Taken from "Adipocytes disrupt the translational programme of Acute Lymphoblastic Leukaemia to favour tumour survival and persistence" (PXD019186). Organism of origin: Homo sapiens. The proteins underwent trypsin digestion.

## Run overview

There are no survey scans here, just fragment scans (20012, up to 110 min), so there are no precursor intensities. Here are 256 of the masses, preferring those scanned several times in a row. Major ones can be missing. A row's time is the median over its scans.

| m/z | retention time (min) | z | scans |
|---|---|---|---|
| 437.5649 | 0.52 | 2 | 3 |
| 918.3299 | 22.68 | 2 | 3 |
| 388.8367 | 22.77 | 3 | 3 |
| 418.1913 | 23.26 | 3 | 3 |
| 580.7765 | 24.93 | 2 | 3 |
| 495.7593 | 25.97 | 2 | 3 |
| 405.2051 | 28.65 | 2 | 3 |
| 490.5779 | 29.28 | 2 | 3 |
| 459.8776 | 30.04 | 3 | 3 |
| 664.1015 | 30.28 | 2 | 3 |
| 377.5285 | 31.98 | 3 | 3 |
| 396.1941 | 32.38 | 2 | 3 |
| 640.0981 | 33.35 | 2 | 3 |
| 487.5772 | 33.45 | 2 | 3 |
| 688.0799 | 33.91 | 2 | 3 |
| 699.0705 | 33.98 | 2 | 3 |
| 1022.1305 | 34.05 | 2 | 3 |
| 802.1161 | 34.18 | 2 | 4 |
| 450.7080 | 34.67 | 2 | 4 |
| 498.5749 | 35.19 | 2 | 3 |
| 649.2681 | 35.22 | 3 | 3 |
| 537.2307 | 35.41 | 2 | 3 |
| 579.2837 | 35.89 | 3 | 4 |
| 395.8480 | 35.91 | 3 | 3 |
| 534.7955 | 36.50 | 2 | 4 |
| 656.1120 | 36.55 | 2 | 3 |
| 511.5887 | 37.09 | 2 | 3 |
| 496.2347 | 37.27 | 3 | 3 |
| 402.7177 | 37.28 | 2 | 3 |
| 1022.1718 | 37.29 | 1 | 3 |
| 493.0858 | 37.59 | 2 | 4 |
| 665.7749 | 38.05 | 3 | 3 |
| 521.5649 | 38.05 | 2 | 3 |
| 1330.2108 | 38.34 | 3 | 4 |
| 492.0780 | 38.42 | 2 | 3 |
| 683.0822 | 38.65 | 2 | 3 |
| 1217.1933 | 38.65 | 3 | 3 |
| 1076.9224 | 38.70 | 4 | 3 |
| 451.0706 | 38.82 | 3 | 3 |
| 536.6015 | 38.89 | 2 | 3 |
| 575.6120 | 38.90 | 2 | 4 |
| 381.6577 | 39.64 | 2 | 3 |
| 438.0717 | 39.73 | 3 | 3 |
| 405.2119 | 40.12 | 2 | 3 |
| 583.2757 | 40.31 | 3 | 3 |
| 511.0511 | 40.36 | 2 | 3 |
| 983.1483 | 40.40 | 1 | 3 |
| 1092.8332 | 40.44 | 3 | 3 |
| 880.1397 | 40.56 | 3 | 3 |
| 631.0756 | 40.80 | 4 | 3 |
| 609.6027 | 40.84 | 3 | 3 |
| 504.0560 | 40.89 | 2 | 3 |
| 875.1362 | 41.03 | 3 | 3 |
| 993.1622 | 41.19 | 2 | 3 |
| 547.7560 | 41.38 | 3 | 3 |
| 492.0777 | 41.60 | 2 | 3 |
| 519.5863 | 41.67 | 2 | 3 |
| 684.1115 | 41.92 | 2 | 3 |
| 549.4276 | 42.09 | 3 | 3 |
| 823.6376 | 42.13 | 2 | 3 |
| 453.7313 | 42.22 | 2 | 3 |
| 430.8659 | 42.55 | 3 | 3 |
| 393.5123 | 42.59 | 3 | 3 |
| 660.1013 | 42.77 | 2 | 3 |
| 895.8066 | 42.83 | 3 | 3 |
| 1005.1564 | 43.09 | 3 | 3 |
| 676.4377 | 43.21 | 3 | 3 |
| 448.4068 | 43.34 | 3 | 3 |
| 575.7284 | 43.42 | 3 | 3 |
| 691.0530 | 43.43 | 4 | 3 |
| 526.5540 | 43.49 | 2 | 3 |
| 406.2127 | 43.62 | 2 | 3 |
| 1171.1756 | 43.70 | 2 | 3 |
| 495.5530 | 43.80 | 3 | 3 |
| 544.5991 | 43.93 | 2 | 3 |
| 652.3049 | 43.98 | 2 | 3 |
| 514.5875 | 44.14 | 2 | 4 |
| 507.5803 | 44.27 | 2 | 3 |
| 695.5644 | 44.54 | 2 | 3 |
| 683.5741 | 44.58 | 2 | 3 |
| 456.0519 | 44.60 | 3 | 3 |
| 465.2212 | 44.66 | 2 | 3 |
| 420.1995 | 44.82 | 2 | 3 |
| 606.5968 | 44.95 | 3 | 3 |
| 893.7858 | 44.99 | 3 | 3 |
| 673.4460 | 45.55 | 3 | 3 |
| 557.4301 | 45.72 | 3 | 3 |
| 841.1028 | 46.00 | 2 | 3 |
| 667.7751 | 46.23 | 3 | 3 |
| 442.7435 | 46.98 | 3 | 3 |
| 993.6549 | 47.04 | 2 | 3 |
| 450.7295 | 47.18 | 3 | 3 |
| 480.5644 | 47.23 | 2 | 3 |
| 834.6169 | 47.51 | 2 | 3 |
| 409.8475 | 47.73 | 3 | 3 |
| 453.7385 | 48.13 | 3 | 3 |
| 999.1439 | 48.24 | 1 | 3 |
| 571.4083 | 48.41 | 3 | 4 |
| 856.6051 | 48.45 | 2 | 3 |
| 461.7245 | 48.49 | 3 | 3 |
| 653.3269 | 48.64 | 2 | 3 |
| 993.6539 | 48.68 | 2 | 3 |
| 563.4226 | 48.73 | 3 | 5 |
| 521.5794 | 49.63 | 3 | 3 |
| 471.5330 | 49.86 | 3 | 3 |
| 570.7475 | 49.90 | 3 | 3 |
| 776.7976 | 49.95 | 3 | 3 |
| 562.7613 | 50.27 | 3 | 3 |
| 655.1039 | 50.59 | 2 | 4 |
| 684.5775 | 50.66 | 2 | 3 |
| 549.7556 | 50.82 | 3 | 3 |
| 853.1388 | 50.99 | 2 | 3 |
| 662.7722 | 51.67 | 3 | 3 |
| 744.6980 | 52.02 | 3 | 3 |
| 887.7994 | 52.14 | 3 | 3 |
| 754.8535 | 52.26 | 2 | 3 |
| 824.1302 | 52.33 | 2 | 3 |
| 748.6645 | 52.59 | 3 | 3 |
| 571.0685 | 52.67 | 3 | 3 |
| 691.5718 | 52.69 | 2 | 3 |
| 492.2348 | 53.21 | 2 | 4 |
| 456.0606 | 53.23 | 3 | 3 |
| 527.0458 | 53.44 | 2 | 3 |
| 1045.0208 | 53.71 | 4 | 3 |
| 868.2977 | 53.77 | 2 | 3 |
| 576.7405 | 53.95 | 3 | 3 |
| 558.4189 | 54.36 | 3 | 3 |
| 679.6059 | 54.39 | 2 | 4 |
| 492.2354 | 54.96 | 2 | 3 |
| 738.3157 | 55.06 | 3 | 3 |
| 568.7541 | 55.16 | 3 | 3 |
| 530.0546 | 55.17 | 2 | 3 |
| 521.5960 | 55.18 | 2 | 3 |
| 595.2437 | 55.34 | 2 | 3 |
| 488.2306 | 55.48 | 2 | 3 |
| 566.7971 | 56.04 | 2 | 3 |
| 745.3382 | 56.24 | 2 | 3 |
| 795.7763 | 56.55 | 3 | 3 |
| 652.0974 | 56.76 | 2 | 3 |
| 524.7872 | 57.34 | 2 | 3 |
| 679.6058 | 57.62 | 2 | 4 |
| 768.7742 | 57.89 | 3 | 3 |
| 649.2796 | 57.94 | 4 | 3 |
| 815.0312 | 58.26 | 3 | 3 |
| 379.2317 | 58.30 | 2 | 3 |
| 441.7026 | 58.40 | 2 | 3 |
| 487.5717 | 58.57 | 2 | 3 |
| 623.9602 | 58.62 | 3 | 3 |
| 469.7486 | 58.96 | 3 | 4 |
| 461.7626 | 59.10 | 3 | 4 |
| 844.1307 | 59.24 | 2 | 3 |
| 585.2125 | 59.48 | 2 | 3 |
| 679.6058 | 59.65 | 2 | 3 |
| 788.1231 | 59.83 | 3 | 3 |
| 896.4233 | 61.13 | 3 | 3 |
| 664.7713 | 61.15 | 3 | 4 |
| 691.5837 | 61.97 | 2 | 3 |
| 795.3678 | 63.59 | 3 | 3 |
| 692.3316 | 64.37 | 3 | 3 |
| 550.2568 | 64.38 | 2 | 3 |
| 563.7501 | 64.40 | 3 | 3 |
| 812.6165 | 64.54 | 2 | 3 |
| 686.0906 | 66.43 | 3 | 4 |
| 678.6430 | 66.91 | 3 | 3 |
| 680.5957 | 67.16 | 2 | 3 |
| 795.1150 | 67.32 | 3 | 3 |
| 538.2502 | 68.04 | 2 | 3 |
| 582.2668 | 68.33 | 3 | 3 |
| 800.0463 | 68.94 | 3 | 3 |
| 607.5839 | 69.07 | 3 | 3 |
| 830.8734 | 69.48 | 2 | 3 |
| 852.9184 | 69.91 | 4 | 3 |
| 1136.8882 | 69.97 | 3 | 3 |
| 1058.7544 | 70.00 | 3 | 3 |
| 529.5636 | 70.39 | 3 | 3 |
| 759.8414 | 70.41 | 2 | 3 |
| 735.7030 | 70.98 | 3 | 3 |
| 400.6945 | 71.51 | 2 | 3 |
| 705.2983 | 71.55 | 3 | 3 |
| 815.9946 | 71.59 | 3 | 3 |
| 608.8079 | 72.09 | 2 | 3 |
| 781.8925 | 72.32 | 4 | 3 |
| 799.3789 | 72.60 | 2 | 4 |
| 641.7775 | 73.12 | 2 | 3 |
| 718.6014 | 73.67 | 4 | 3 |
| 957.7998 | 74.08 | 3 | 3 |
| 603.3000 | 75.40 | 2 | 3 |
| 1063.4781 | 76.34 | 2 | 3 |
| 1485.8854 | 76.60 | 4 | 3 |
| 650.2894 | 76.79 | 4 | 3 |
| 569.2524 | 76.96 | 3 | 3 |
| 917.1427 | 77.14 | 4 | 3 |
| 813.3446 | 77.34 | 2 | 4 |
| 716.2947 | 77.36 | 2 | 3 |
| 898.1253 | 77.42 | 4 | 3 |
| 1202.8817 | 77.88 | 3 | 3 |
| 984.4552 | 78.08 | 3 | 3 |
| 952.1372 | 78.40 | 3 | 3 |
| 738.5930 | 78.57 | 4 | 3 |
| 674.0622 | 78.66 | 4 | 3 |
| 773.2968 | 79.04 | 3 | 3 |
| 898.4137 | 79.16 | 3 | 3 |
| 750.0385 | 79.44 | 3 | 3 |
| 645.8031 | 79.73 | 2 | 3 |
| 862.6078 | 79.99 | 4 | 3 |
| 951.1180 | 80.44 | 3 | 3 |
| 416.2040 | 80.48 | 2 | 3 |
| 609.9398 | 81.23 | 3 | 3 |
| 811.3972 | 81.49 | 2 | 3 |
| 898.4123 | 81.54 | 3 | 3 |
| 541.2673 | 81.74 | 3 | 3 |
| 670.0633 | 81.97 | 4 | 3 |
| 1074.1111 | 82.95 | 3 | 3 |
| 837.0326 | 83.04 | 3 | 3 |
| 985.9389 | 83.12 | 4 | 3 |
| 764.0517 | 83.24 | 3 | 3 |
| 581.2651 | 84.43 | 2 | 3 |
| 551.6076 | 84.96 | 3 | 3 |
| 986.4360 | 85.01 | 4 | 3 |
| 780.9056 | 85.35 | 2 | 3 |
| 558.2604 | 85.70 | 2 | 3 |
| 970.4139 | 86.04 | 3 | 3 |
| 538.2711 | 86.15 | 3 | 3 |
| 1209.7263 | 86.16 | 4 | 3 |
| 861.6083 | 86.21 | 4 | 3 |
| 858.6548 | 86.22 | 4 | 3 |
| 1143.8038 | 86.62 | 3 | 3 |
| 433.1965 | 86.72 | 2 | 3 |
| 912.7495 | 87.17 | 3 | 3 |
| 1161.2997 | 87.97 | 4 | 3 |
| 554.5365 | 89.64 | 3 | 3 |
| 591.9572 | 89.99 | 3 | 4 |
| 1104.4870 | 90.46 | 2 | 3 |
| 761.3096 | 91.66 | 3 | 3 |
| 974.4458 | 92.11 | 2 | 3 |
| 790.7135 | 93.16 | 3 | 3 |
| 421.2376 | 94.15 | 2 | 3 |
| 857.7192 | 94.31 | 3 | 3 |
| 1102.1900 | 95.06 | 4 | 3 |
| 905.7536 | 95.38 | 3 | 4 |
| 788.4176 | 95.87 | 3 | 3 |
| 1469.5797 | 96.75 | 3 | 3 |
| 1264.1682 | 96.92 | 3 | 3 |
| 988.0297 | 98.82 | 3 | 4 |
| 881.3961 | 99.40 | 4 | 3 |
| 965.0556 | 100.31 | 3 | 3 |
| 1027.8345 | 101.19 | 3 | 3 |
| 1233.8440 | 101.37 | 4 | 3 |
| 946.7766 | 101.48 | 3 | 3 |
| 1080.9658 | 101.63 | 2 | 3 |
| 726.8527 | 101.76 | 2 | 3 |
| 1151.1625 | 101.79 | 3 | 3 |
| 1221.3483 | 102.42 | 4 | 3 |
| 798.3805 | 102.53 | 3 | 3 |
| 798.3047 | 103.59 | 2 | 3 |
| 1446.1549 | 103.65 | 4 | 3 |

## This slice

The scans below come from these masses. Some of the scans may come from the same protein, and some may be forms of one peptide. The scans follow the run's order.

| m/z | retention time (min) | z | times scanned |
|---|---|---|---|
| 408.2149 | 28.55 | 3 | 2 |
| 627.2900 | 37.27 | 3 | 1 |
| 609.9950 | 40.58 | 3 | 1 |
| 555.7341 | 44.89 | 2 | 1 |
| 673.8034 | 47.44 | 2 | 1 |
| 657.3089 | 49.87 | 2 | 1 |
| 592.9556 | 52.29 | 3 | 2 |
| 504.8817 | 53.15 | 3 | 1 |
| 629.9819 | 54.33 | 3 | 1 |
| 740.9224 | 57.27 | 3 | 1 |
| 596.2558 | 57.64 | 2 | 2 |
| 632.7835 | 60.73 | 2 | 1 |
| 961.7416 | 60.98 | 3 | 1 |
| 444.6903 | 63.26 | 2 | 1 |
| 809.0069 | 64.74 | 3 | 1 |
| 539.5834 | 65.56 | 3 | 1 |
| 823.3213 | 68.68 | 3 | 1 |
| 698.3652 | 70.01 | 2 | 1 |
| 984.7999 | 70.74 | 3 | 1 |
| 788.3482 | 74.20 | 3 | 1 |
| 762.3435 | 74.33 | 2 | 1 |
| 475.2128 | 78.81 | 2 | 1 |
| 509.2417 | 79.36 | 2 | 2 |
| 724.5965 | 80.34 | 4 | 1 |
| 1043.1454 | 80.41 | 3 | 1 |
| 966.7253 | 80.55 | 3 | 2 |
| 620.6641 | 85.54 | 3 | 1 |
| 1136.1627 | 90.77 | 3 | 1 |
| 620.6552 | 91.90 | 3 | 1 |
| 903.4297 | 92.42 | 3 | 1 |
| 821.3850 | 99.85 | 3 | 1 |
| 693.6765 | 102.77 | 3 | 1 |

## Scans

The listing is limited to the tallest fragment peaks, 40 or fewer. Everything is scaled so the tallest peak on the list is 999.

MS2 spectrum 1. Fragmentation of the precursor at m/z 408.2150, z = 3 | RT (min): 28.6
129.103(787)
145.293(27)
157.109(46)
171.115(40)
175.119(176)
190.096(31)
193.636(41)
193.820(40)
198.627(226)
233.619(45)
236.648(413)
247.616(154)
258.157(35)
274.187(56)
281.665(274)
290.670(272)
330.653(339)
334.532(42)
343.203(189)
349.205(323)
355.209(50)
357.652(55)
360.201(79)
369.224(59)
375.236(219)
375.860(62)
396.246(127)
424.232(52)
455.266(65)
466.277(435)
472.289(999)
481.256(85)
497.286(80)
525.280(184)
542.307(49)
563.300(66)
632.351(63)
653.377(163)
Labelled peaks: y1 = 175.119, y2 = 274.187, y3 = 375.236, y4 = 472.289, y4^2+ = 236.648, b2 = 258.157, b3 = 355.209, y1-H2O = 157.109, y4-NH3 = 455.266, b4-H3PO4 = 424.232, b5-H3PO4 = 525.280, b6-H3PO4 = 653.377
Proposed peptide: RTPS[Phospho]TKPTVR
Conf.: medium
Alternative assignments: RTPST[Phospho]KPTVR [very low]; RT[Phospho]PSTKPTVR [very low]
The doubt is over which residue is modified.
Protein: Protein MTSS 2 (MTSS2, Q765P7)

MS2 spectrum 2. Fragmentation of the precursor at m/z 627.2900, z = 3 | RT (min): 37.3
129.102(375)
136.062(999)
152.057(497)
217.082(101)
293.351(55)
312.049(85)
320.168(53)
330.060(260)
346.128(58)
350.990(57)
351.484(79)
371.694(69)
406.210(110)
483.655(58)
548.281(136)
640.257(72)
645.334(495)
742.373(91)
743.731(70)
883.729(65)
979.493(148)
Labelled peaks: y6 = 548.281, y7 = 645.334, y8 = 742.373, y8^2+ = 371.694, y9-H3PO4^2+ = 406.210, y11-H3PO4 = 979.493
Proposed peptide: STKPNSSTPAS[Phospho]PPGTASGR
Conf.: medium
Protein: B-cell linker protein (BLNK, Q8WV28), if the peptide is right

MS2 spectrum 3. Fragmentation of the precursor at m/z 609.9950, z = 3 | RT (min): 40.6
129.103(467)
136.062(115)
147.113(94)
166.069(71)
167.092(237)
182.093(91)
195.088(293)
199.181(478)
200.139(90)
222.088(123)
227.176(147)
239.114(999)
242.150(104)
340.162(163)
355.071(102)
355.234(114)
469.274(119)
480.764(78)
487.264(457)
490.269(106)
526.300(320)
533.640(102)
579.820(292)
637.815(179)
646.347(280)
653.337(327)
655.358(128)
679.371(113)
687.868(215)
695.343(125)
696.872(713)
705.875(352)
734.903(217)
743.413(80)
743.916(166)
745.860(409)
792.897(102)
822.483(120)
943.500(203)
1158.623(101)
Labelled peaks: y1 = 147.113, y4 = 469.274, y5 = 526.300, y8 = 822.483, y12^2+ = 637.815, b2 = 227.176, b3 = 355.234, y1-H2O = 129.103, y15-NH3^2+ = 792.897, a2 = 199.181
Proposed peptide: ILQAKPTSS[Phospho]PAKGPPQK
Conf.: low
Alternative assignments: ILQAKPTS[Phospho]SPAKGPPQK [very low]; ILQAKPT[Phospho]SSPAKGPPQK [very low]
The doubt is over which residue is modified.
Protein: Treacle protein (TCOF1, Q13428)

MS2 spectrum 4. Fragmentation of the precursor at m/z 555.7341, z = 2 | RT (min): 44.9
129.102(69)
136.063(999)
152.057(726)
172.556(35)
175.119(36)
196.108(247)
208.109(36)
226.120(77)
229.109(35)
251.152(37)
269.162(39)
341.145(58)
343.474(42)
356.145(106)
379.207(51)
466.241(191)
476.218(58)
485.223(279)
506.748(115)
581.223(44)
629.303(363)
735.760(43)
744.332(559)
Labelled peaks: y1 = 175.119, y3 = 379.207, y4 = 466.241, y5 = 629.303, y6 = 744.332, b3-H3PO4 = 269.162, prec-H3PO4^2+ = 506.748
Proposed peptide: AS[Phospho]KDYSGFR
Conf.: high
Protein: La-related protein 4 (LARP4, Q71RC2)

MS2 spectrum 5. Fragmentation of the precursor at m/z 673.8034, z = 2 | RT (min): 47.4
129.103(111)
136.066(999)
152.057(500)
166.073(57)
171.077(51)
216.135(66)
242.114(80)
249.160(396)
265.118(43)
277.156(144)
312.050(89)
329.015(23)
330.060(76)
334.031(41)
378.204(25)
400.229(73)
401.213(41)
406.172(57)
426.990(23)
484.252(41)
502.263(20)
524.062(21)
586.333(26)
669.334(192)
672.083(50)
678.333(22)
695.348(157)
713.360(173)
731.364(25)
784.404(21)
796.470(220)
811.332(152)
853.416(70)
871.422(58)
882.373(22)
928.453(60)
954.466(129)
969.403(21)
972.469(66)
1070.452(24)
Labelled peaks: y7 = 811.332, y7^2+ = 406.172, y8 = 882.373, y9 = 969.403, y10 = 1070.452, b2 = 277.156, b3 = 378.204, y1-H2O = 129.103, y4-H3PO4 = 401.213, y5-H3PO4 = 502.263, y7-H3PO4 = 713.360, y8-H3PO4 = 784.404, y9-H3PO4 = 871.422, y10-H3PO4 = 972.469, a2 = 249.160
Proposed peptide: LYTSAPNTS[Phospho]QGK
Conf.: fairly high
Alternative assignments: LYTSAPNT[Phospho]SQGK [very low]
The doubt is over which residue is modified.
Protein: Deoxynucleotidyltransferase terminal-interacting protein 2 (DNTTIP2, Q5QJE6)

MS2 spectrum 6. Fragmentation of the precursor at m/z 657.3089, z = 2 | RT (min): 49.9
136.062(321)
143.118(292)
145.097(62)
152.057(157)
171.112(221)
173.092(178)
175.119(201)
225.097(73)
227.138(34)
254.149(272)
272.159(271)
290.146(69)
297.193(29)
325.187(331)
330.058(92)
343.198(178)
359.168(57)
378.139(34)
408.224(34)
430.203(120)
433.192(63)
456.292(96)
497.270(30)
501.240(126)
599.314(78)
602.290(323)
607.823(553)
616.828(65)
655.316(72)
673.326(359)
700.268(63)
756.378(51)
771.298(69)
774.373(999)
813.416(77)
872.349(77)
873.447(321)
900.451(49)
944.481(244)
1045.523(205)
Labelled peaks: y1 = 175.119, y2 = 290.146, y6 = 700.268, y7 = 771.298, y8 = 872.349, b2 = 171.112, b3 = 272.159, b4 = 343.198, y3-H3PO4 = 359.168, y4-H3PO4 = 430.203, y5-H3PO4 = 501.240, y6-H3PO4 = 602.290, y7-H3PO4 = 673.326, y8-H3PO4 = 774.373, y9-H3PO4 = 873.447, y10-H3PO4 = 944.481, y11-H3PO4 = 1045.523, b3-H2O = 254.149, b4-H2O = 325.187, a2 = 143.118, internal TA-CO = 145.097, internal TA = 173.092
Proposed peptide: AVTAVTATAAS[Phospho]DR
Conf.: high
Protein: Hepatoma-derived growth factor-related protein 2 (HDGFL2, Q7Z4V5)

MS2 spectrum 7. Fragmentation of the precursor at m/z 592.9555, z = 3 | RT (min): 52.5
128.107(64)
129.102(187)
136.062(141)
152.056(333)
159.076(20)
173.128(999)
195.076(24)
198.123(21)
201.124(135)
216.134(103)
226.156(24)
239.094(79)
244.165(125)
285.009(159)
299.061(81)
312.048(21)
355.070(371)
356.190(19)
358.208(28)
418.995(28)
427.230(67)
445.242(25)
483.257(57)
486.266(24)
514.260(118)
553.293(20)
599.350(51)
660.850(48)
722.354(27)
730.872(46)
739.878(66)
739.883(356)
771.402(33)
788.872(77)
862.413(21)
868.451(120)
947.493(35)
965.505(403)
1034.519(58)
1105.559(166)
Labelled peaks: y2 = 244.165, y3 = 358.208, y4 = 486.266, y5 = 599.350, y7 = 771.402, y8 = 868.451, y9 = 965.505, y9^2+ = 483.257, y15^2+ = 788.872, b2 = 201.124, y1-H2O = 129.102, y2-H2O = 226.156, y9-H2O = 947.493, y10-H3PO4 = 1034.519, y11-H3PO4 = 1105.559, y13-H3PO4^2+ = 660.850, y15-H3PO4^2+ = 739.883, a2 = 173.128, internal SA = 159.076, internal SK-H2O = 198.123, internal SK = 216.134, internal LQN = 356.190
Proposed peptide: SISASKAS[Phospho]PPGDLQNPK
Conf.: high
Protein: DNA fragmentation factor subunit alpha (DFFA, O00273)

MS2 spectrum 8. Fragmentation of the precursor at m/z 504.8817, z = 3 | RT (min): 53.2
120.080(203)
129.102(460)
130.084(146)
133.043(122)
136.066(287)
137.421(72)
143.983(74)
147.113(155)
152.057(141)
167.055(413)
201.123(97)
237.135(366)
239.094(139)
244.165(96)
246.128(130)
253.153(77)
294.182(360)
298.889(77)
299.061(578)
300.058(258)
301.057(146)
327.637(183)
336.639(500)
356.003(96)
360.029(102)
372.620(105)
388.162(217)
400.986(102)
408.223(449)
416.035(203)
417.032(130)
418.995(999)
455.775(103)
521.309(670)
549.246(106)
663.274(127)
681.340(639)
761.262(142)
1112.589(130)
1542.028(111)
Labelled peaks: y1 = 147.113, y2 = 294.182, y3 = 408.223, y4 = 521.309, y5 = 681.340, b2 = 237.135, b6 = 761.262, y1-H2O = 129.102, y1-NH3 = 130.084, b5-H3PO4 = 549.246, b6-NH3^2+ = 372.620, imm(F) = 120.080, imm(C(cam)) = 133.043
Proposed peptide: VHS[Phospho]ENNAC[Carbamidomethyl]INFK
Conf.: high
Protein: Cyclin-dependent kinase 14 (CDK14, O94921)

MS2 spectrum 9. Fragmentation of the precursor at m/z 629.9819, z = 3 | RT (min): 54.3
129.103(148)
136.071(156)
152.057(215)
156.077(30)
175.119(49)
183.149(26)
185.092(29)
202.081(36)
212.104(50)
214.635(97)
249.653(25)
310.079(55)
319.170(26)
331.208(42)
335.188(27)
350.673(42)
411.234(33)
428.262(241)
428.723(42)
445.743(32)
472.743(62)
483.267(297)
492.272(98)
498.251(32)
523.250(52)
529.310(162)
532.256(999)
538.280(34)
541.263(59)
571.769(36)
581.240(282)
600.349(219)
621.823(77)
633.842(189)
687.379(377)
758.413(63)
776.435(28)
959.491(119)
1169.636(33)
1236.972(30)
Labelled peaks: y1 = 175.119, y3 = 331.208, y4 = 428.262, y4^2+ = 214.635, b2^2+ = 129.103, y4-NH3 = 411.234, y6-NH3 = 687.379, y7-NH3 = 758.413
Proposed peptide: KKGSEIQSSS[Phospho]ALYPVGR with an M+1 precursor
Conf.: very low
Alternative assignments: KKGSEIQSS[Phospho]SALYPVGR with an M+1 precursor [very low]; KKGSEIQS[Phospho]SSALYPVGR with an M+1 precursor [very low]; KKGSEIQSSSALY[Phospho]PVGR with an M+1 precursor [very low]
The doubt is over which residue is modified.
Protein: Histone-lysine N-methyltransferase 2A (KMT2A, Q03164), if the peptide is right

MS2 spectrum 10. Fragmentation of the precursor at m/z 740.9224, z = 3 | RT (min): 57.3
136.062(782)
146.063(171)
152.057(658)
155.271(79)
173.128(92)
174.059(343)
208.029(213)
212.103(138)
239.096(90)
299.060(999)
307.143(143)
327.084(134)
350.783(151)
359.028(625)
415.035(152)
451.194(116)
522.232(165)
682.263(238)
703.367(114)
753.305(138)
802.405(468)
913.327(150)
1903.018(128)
Labelled peaks: y2 = 307.143, y4 = 451.194, y5 = 522.232, y6 = 682.263, y7 = 753.305, y8 = 913.327, b1 = 174.059, a1 = 146.063
Proposed peptide: [Acetyl]-MDPNC[Carbamidomethyl]SC[Carbamidomethyl]EAGGSC[Carbamidomethyl]AC[Carbamidomethyl]AGSC[Carbamidomethyl]K
Conf.: fairly high
Protein: Metallothionein-1H (MT1H, P80294)

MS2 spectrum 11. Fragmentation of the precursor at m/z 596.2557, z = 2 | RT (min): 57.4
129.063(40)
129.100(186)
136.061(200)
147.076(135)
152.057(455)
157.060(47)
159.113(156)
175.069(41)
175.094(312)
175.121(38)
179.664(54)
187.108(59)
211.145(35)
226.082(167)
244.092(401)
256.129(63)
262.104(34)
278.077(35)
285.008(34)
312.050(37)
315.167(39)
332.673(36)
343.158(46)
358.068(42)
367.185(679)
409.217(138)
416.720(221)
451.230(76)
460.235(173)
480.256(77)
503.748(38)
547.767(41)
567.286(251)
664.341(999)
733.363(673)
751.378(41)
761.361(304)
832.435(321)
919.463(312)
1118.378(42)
Labelled peaks: y1 = 175.121, y3 = 409.217, y4 = 480.256, y5 = 567.286, y6 = 664.341, y6^2+ = 332.673, b2 = 175.069, b3 = 262.104, y7-H3PO4 = 733.363, y7-H3PO4^2+ = 367.185, y8-H3PO4 = 832.435, y8-H3PO4^2+ = 416.720, y9-H3PO4 = 919.463, y9-H3PO4^2+ = 460.235, y10-H3PO4^2+ = 503.748, b2-H2O = 157.060, b3-H2O = 244.092, b4-H2O = 343.158, a2 = 147.076, internal SV-CO = 159.113, internal SV = 187.108, internal PSA = 256.129
Proposed peptide: SSSVS[Phospho]PSASFR
Conf.: high
Protein: Transducin-like enhancer protein 4 (TLE4, Q04727)

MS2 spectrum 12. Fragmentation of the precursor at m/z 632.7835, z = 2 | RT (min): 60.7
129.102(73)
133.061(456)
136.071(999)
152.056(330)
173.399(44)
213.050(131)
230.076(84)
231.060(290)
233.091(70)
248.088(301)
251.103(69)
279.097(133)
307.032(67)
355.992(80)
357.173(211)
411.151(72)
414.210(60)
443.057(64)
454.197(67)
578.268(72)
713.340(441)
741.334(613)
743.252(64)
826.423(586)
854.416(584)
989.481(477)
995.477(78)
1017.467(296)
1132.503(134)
Labelled peaks: y1 = 133.061, y2 = 248.088, y3 = 411.151, b5 = 578.268, b6 = 741.334, b7 = 854.416, b9 = 1132.503, y2-H2O = 230.076, y2-NH3 = 231.060, a6 = 713.340, a7 = 826.423, internal YD-CO = 251.103, internal YD = 279.097
Proposed peptide: GYRSNYLYDN
Conf.: high
Protein: Histatin-3 (HTN3, P15516)

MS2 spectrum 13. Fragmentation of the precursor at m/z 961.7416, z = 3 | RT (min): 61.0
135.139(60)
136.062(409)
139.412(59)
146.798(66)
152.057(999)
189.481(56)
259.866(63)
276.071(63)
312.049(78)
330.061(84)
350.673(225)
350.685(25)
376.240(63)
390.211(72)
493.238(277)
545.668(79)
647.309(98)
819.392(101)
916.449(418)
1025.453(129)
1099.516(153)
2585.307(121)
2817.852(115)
Labelled peaks: y3 = 390.211, y5 = 647.309, y7 = 819.392, y8 = 916.449, b10 = 1025.453, y6-H2O^2+ = 350.673, y9-H3PO4^2+ = 493.238, y10-H3PO4 = 1099.516
Proposed peptide: AETEEAAHSVSQEMSVNS[Phospho]PTAQESQR
Conf.: fairly high
Protein: Zinc finger and BTB domain-containing protein 40 (ZBTB40, Q9NUA8)

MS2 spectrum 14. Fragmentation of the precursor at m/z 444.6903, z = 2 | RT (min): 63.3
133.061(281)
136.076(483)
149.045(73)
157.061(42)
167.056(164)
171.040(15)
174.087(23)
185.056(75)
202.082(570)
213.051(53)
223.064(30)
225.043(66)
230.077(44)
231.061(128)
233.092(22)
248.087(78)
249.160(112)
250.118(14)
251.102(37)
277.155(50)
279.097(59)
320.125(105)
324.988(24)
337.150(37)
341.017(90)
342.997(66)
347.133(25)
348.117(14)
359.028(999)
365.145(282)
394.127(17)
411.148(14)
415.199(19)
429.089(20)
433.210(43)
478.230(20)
Relative to scan 12, the neutral mass is about 376.19 Da lighter. The peaks in common include that scan's y1, y2 and y3. Shifted by that mass: that scan's b5 to 202.082 (b2 here), b6 to 365.145 (b3 here), b7 to 478.230 (b4 here).
Labelled peaks: y1 = 133.061, y2 = 248.087, y3 = 411.148, b2 = 202.082, b3 = 365.145, b4 = 478.230, y2-H2O = 230.077, y2-NH3 = 231.061, y3-NH3 = 394.127, b2-NH3 = 185.056, b3-H2O = 347.133, b3-NH3 = 348.117, a2 = 174.087, a3 = 337.150, internal YL-CO = 249.160, internal YD-CO = 251.102, internal YL = 277.155, internal YD = 279.097, imm(Y) = 136.076
Proposed peptide: SNYLYDN
Conf.: high
Protein: Histatin-3 (HTN3, P15516) (or a close relative)

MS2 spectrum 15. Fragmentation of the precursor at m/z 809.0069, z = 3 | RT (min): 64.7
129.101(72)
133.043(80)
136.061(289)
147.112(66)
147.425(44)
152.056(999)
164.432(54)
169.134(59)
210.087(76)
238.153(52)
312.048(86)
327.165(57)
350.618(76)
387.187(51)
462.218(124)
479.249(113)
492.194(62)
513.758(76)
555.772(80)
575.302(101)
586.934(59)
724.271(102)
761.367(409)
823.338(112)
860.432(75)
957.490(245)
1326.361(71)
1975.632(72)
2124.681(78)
Labelled peaks: y1 = 147.112, y4 = 462.218, y5 = 575.302, y7 = 761.367, y8 = 860.432, y9 = 957.490, y9^2+ = 479.249, y1-H2O = 129.101, y3-H2O = 387.187, y10-H3PO4^2+ = 513.758, b6-H2O = 724.271, b7-H2O = 823.338, b8-H2O^2+ = 492.194, imm(C(cam)) = 133.043
Proposed peptide: EMEHNTVC[Carbamidomethyl]AAGTS[Phospho]PVGEIGEEK
Conf.: medium
Protein: Protein SON (SON, P18583), if the peptide is right

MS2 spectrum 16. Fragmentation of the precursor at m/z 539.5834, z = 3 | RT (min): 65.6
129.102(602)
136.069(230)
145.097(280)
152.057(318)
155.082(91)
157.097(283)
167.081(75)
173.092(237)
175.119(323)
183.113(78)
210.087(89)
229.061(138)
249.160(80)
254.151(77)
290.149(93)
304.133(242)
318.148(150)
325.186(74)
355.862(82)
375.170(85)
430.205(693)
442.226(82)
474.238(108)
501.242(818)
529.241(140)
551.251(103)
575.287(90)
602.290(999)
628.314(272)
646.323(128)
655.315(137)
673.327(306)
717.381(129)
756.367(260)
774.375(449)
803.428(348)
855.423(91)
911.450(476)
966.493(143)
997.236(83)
Compared with scan 6, the neutral mass is about 303.13 Da heavier. Recurring here: scan 6's y1 and y2. Moved by the same mass: that scan's b2 to 474.238 (b5 here), b3 to 575.287 (b6 here), b4 to 646.323 (b7 here).
Labelled peaks: y1 = 175.119, y2 = 290.149, b2 = 157.097, b3 = 304.133, b4 = 375.170, b5 = 474.238, b6 = 575.287, b7 = 646.323, y4-H3PO4 = 430.205, y5-H3PO4 = 501.242, y6-H3PO4 = 602.290, y7-H3PO4 = 673.327, y8-H3PO4 = 774.375, b7-H2O = 628.314, a2 = 129.102, internal TA-CO = 145.097, internal TA-H2O = 155.082, internal TA = 173.092, internal VM[Oxidation]A = 318.148
Proposed peptide: GVM[Oxidation]AVTAVTATAAS[Phospho]DR
Conf.: high
Protein: Hepatoma-derived growth factor-related protein 2 (HDGFL2, Q7Z4V5)

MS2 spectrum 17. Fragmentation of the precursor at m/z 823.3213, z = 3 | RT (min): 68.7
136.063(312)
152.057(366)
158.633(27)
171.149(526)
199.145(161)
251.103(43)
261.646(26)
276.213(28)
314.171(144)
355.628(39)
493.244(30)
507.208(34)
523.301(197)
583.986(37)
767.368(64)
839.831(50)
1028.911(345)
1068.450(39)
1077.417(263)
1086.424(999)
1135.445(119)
Labelled peaks: no assignments
Proposed peptide: unidentified

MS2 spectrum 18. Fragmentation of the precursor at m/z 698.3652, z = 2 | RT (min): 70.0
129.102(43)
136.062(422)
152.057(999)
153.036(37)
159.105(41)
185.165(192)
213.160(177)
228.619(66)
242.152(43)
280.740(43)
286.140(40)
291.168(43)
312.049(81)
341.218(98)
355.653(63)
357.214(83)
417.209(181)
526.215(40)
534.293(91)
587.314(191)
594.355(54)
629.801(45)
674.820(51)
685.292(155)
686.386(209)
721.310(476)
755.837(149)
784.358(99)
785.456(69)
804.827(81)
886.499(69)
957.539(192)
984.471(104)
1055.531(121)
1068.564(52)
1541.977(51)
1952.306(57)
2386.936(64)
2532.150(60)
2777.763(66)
Labelled peaks: y3 = 291.168, y7 = 685.292, y8 = 784.358, y10 = 984.471, y11 = 1055.531, b2 = 213.160, b3 = 341.218, y1-H2O = 129.102, y5-H3PO4 = 417.209, y7-H3PO4 = 587.314, y8-H3PO4 = 686.386, y9-H3PO4 = 785.456, y10-H3PO4 = 886.499, y11-H3PO4 = 957.539, b6-H2O = 594.355, a2 = 185.165
Proposed peptide: VLQATVVAVGS[Phospho]GSK
Conf.: fairly high
Alternative assignments: VLQATVVAVGSGS[Phospho]K [very low]
The doubt is over which residue is modified.
Protein: 10 kDa heat shock protein, mitochondrial (HSPE1, P61604)

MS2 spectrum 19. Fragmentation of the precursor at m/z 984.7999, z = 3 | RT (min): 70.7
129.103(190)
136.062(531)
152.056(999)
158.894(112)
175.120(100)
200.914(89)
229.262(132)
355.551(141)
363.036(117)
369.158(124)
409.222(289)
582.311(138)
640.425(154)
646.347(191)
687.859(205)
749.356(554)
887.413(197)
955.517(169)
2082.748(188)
Labelled peaks: y1 = 175.120, y3 = 409.222, y6 = 749.356, b9 = 955.517, b11^2+ = 582.311, b12^2+ = 646.347, b13-H2O^2+ = 687.859
Proposed peptide: KNQTALDALHAQTVSQTAASS[Phospho]PQDAYR
Conf.: very low
Alternative assignments: KNQTALDALHAQT[Phospho]VSQTAASSPQDAYR [very low]; KNQTALDALHAQTVSQTAAS[Phospho]SPQDAYR [very low]
The doubt is over which residue is modified.
Protein: Histone-lysine N-methyltransferase, H3 lysine-79 specific (DOT1L, Q8TEK3), if the peptide is right

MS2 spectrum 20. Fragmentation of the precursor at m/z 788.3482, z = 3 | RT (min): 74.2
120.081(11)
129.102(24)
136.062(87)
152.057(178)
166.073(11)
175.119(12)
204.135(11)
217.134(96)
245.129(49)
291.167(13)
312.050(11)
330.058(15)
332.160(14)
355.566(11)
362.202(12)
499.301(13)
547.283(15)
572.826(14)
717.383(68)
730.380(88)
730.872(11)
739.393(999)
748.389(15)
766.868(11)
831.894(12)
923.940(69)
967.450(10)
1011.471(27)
Labelled peaks: no assignments
Proposed peptide: unidentified

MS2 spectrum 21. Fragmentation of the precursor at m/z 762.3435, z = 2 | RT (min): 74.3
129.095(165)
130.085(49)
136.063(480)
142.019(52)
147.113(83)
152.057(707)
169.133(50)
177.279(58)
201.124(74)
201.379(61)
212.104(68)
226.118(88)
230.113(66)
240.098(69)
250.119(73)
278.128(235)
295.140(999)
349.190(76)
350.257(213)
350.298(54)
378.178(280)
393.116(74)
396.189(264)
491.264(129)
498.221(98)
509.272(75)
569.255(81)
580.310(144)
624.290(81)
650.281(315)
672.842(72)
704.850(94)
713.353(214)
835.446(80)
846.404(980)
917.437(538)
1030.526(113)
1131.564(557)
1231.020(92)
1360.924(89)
Labelled peaks: y1 = 147.113, y3 = 349.190, y6 = 650.281, y8 = 846.404, y9 = 917.437, y10 = 1030.526, y11 = 1131.564, b3 = 393.116, y1-NH3 = 130.085, b3-H3PO4 = 295.140, b4-H3PO4 = 396.189, b5-H3PO4 = 509.272, b6-H3PO4 = 580.310, prec-H3PO4^2+ = 713.353, internal QT-H2O = 212.104, internal PQ = 226.118, internal QT = 230.113, internal PVGED = 498.221, internal PVGEDA = 569.255
Proposed peptide: S[Phospho]PQTLAPVGEDAMK
Conf.: high
Protein: Symplekin (SYMPK, Q92797)

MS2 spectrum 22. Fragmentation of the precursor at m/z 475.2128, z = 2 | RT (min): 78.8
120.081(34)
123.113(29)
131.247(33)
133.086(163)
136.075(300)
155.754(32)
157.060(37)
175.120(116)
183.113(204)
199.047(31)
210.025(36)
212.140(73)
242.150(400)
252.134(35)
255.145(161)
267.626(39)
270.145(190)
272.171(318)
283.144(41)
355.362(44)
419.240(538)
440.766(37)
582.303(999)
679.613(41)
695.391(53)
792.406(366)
Labelled peaks: y1 = 175.120, y2 = 272.171, y3 = 419.240, y4 = 582.303, y5 = 695.391, y2-NH3 = 255.145, y4-NH3^2+ = 283.144, b2-H3PO4 = 157.060, b3-H3PO4 = 270.145, imm(F) = 120.081, imm(Y) = 136.075
Proposed peptide: SS[Phospho]LYFPR
Conf.: low
Alternative assignments: S[Phospho]SLYFPR [low]
The doubt is over which residue is modified.
Protein: F-BAR and double SH3 domains protein 2 (FCHSD2, O94868)

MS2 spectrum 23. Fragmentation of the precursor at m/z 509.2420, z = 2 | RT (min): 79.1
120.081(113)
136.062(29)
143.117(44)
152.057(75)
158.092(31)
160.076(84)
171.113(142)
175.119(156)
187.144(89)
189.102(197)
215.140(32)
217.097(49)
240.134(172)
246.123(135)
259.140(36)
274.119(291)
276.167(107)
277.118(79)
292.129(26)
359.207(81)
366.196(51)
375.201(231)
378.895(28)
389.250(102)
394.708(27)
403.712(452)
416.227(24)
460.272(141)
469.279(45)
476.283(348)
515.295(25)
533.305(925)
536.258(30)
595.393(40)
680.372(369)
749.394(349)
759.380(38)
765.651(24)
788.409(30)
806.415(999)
Labelled peaks: y1 = 175.119, y2 = 276.167, y3 = 389.250, y4 = 476.283, y5 = 533.305, y6 = 680.372, b2 = 171.113, y1-NH3 = 158.092, y2-NH3 = 259.140, y5-H2O = 515.295, y7-H3PO4 = 749.394, y7-H3PO4^2+ = 375.201, y8-H3PO4 = 806.415, y8-H3PO4^2+ = 403.712, b3-H3PO4 = 240.134, a2 = 143.117, internal IT-CO = 187.144, internal IT = 215.140, internal FGS-H2O = 274.119, internal FGS = 292.129, imm(F) = 120.081
Proposed peptide: LGS[Phospho]FGSITR
Conf.: high
Protein: Filamin-C (FLNC, Q14315)

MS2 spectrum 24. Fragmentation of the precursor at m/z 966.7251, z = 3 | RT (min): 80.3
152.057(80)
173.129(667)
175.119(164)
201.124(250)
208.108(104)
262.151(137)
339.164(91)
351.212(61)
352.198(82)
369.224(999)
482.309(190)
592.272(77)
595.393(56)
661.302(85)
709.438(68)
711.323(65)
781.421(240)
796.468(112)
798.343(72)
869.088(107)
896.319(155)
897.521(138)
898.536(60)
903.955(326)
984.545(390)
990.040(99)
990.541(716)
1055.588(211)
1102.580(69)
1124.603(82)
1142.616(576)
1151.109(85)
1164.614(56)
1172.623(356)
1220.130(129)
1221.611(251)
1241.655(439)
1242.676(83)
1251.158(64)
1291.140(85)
Labelled peaks: no assignments
Proposed peptide: not identified

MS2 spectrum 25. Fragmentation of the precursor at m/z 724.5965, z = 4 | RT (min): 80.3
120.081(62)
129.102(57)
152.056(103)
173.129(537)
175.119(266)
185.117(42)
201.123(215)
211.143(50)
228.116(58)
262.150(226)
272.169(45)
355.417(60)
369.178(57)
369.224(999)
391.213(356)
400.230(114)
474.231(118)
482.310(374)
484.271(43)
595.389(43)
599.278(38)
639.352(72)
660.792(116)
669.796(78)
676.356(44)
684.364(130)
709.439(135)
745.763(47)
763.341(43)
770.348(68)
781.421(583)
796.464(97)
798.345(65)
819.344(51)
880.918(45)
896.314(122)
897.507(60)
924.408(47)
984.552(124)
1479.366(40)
Labelled peaks: y1 = 175.119, y2 = 272.169, y3 = 369.224, y3^2+ = 185.117, y4 = 482.310, y5 = 595.389, y6 = 709.439, y7 = 796.464, y8 = 897.507, y9 = 984.552, b2 = 201.123, y9-NH3^2+ = 484.271, b8-H3PO4 = 819.344, a2 = 173.129, internal IP = 211.143
Proposed peptide: TVSS[Phospho]PPTS[Phospho]PRPGSAATVSASTSNIIPPR
Conf.: very low
Alternative assignments: TVSS[Phospho]PPTSPRPGS[Phospho]AATVSASTSNIIPPR [very low]; TVS[Phospho]S[Phospho]PPTSPRPGSAATVSASTSNIIPPR [very low]; TVSS[Phospho]PPTSPRPGSAATVS[Phospho]ASTSNIIPPR [very low]
The doubt is over which residue is modified.
Protein: Signal recognition particle subunit SRP72 (SRP72, O76094), if the peptide is right

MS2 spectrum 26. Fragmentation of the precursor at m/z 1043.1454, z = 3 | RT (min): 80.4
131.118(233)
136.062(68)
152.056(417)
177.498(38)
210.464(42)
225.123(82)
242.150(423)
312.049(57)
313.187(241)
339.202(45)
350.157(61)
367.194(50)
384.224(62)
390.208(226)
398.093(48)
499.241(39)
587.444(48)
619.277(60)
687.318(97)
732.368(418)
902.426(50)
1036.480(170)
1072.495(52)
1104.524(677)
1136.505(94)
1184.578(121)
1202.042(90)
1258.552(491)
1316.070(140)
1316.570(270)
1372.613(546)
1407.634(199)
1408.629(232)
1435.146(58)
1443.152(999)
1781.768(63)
Labelled peaks: no assignments
Proposed peptide: unknown

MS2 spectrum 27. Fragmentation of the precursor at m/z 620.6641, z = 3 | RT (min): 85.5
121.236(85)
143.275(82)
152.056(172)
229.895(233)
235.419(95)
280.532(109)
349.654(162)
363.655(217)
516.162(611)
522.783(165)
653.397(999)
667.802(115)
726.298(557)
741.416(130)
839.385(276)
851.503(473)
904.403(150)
Labelled peaks: y6 = 653.397, y8 = 851.503, b4 = 516.162, b6 = 726.298, b6^2+ = 363.655, b7 = 839.385, b7-H3PO4 = 741.416
Proposed peptide: HS[Phospho]PNPLLVAPTPPALQK
Conf.: fairly high
Protein: Histone-lysine N-methyltransferase, H3 lysine-79 specific (DOT1L, Q8TEK3)

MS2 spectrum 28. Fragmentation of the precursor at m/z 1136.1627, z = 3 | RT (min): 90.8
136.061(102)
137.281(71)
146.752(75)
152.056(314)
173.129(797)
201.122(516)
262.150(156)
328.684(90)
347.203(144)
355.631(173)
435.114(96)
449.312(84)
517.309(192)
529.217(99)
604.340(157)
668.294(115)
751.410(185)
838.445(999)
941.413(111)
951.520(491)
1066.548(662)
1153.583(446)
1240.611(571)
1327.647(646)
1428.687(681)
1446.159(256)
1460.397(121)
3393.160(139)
Labelled peaks: y3 = 347.203, y5 = 517.309, y6 = 604.340, y7 = 751.410, y8 = 838.445, y9 = 951.520, y10 = 1066.548, y11 = 1153.583, y12 = 1240.611, y13 = 1327.647, y14 = 1428.687, b2 = 201.122, a2 = 173.129
Proposed peptide: SLTDPS[Phospho]QESHTEAISDAETSSSDISFSGIATR
Conf.: very low
Alternative assignments: SLTDPSQES[Phospho]HTEAISDAETSSSDISFSGIATR [very low]; SLTDPSQESHTEAIS[Phospho]DAETSSSDISFSGIATR [very low]; SLTDPSQESHT[Phospho]EAISDAETSSSDISFSGIATR [very low]
The doubt is over which residue is modified.
Protein: Deoxynucleotidyltransferase terminal-interacting protein 2 (DNTTIP2, Q5QJE6), if the peptide is right

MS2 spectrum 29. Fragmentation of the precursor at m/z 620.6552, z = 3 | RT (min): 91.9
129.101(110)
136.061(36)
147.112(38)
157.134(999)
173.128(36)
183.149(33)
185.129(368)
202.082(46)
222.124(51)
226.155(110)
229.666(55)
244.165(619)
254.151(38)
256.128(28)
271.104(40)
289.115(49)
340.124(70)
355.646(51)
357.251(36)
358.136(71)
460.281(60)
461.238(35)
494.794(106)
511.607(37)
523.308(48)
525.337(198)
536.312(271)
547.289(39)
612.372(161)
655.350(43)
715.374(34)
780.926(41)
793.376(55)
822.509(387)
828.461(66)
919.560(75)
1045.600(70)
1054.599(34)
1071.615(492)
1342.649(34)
Labelled peaks: y1 = 147.112, y2 = 244.165, y3 = 357.251, y5 = 525.337, y6 = 612.372, y8 = 822.509, y9 = 919.560, y9^2+ = 460.281, b2 = 185.129, y1-H2O = 129.101, y2-H2O = 226.155, y10-H3PO4^2+ = 494.794, b3-H2O = 254.151, a2 = 157.134, internal SGG = 202.082, internal SPA = 256.128, internal SSGG = 289.115
Proposed peptide: ALSSGGSITS[Phospho]PPLSPALPK
Conf.: fairly high
Protein: GRB10-interacting GYF protein 2 (GIGYF2, Q6Y7W6)

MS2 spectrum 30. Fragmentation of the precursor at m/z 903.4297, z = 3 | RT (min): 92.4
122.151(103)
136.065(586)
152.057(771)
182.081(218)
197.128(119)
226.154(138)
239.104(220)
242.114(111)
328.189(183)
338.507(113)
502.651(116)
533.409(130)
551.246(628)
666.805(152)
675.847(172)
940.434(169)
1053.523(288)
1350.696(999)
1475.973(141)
Labelled peaks: no assignments
Proposed peptide: no peptide assigned

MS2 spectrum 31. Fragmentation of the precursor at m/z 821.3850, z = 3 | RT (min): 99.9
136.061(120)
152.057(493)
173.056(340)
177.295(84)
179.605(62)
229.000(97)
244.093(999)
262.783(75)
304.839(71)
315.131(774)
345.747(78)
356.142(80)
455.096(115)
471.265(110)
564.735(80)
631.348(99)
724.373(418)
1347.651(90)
Labelled peaks: y8 = 724.373, b2 = 173.056, b3 = 244.093
Proposed peptide: GDAGSRGPM[Oxidation]GM[Oxidation]RGPPGPQGPPGSPGR
Conf.: low
Protein: EMI domain-containing protein 1 (EMID1, Q96A84), if the peptide is right

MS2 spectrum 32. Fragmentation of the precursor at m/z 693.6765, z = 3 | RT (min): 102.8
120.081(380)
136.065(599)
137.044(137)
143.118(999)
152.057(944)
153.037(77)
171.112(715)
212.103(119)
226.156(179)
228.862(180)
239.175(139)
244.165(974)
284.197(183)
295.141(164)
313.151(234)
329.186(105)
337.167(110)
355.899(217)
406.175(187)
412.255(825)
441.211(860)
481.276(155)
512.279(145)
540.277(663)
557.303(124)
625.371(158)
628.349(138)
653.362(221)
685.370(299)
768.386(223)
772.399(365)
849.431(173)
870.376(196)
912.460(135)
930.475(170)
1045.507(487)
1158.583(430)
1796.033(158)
Labelled peaks: y2 = 244.165, y4 = 412.255, y8 = 870.376, b2 = 171.112, b3 = 284.197, y2-H2O = 226.156, y5-H3PO4 = 481.276, y6-H3PO4 = 628.349, y7-H3PO4 = 685.370, y8-H3PO4 = 772.399, y10-H3PO4 = 930.475, y12-H3PO4 = 1158.583, y18-H3PO4^2+ = 849.431, a2 = 143.118, internal PGG = 212.103, internal PGGT = 313.151, internal PGGTQ = 441.211, internal PGGTQV = 540.277, imm(F) = 120.081
Proposed peptide: GLLPGGTQVLDGTSGFS[Phospho]PAPK
Conf.: high
Protein: Cyclin-L2 (CCNL2, Q96S94)

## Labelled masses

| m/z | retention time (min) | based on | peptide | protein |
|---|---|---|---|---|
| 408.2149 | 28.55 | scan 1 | RTPS[Phospho]TKPTVR (site uncertain) | MTSS2 |
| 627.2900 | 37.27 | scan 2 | STKPNSSTPAS[Phospho]PPGTASGR (uncertain) | BLNK, if the peptide is right |
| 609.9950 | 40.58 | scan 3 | ILQAKPTSS[Phospho]PAKGPPQK (site uncertain) | TCOF1 |
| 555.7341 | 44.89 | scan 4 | AS[Phospho]KDYSGFR | LARP4 |
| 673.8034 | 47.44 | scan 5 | LYTSAPNTS[Phospho]QGK (site uncertain) | DNTTIP2 |
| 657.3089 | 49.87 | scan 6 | AVTAVTATAAS[Phospho]DR | HDGFL2 |
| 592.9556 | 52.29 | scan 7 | SISASKAS[Phospho]PPGDLQNPK | DFFA |
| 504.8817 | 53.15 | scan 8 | VHS[Phospho]ENNAC[Carbamidomethyl]INFK | CDK14 |
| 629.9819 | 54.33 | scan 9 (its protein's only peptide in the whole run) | KKGSEIQSSS[Phospho]ALYPVGR with an M+1 precursor (only a guess) | KMT2A, if the peptide is right (rests on one peptide) |
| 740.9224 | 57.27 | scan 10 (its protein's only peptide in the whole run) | [Acetyl]-MDPNC[Carbamidomethyl]SC[Carbamidomethyl]EAGGSC[Carbamidomethyl]AC[Carbamidomethyl]AGSC[Carbamidomethyl]K | MT1H (rests on one peptide) |
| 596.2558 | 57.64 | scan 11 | SSSVS[Phospho]PSASFR | TLE4 |
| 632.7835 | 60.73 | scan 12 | GYRSNYLYDN | HTN3 |
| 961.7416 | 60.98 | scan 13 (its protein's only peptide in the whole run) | AETEEAAHSVSQEMSVNS[Phospho]PTAQESQR | ZBTB40 (rests on one peptide) |
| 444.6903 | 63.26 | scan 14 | SNYLYDN | HTN3 (or a close relative) |
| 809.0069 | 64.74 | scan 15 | EMEHNTVC[Carbamidomethyl]AAGTS[Phospho]PVGEIGEEK (uncertain) | SON, if the peptide is right |
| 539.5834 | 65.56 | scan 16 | GVM[Oxidation]AVTAVTATAAS[Phospho]DR | HDGFL2 |
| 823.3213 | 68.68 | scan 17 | no label | - |
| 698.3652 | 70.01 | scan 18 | VLQATVVAVGS[Phospho]GSK (site uncertain) | HSPE1 |
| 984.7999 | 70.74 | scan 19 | KNQTALDALHAQTVSQTAASS[Phospho]PQDAYR (only a guess) | DOT1L, if the peptide is right |
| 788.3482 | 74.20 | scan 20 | no label | - |
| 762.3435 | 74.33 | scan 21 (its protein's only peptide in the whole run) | S[Phospho]PQTLAPVGEDAMK | SYMPK (rests on one peptide) |
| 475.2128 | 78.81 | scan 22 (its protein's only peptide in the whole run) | SS[Phospho]LYFPR (site uncertain) | FCHSD2 (rests on one peptide) |
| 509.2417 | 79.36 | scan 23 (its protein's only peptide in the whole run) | LGS[Phospho]FGSITR | FLNC (rests on one peptide) |
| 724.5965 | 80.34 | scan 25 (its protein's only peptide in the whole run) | TVSS[Phospho]PPTS[Phospho]PRPGSAATVSASTSNIIPPR (only a guess) | SRP72, if the peptide is right (rests on one peptide) |
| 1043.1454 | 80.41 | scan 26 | no label | - |
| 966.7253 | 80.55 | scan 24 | no label | - |
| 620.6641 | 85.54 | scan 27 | HS[Phospho]PNPLLVAPTPPALQK | DOT1L |
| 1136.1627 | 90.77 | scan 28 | SLTDPS[Phospho]QESHTEAISDAETSSSDISFSGIATR (only a guess) | DNTTIP2, if the peptide is right |
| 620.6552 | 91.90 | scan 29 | ALSSGGSITS[Phospho]PPLSPALPK | GIGYF2 |
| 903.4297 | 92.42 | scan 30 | no label | - |
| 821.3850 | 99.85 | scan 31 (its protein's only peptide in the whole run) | GDAGSRGPM[Oxidation]GM[Oxidation]RGPPGPQGPPGSPGR (uncertain) | EMID1, if the peptide is right (rests on one peptide) |
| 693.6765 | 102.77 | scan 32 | GLLPGGTQVLDGTSGFS[Phospho]PAPK | CCNL2 |

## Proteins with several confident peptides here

- Scans 6 and 16: 2 peptides of Hepatoma-derived growth factor-related protein 2 (HDGFL2, Q7Z4V5). These scans cover residues 124-139 of its 671 residues.
- Scans 12 and 14: 2 peptides of Histatin-3 (HTN3, P15516). These scans cover residues 42-51 of its 51 residues. 1 of the peptides could also come from a close relative.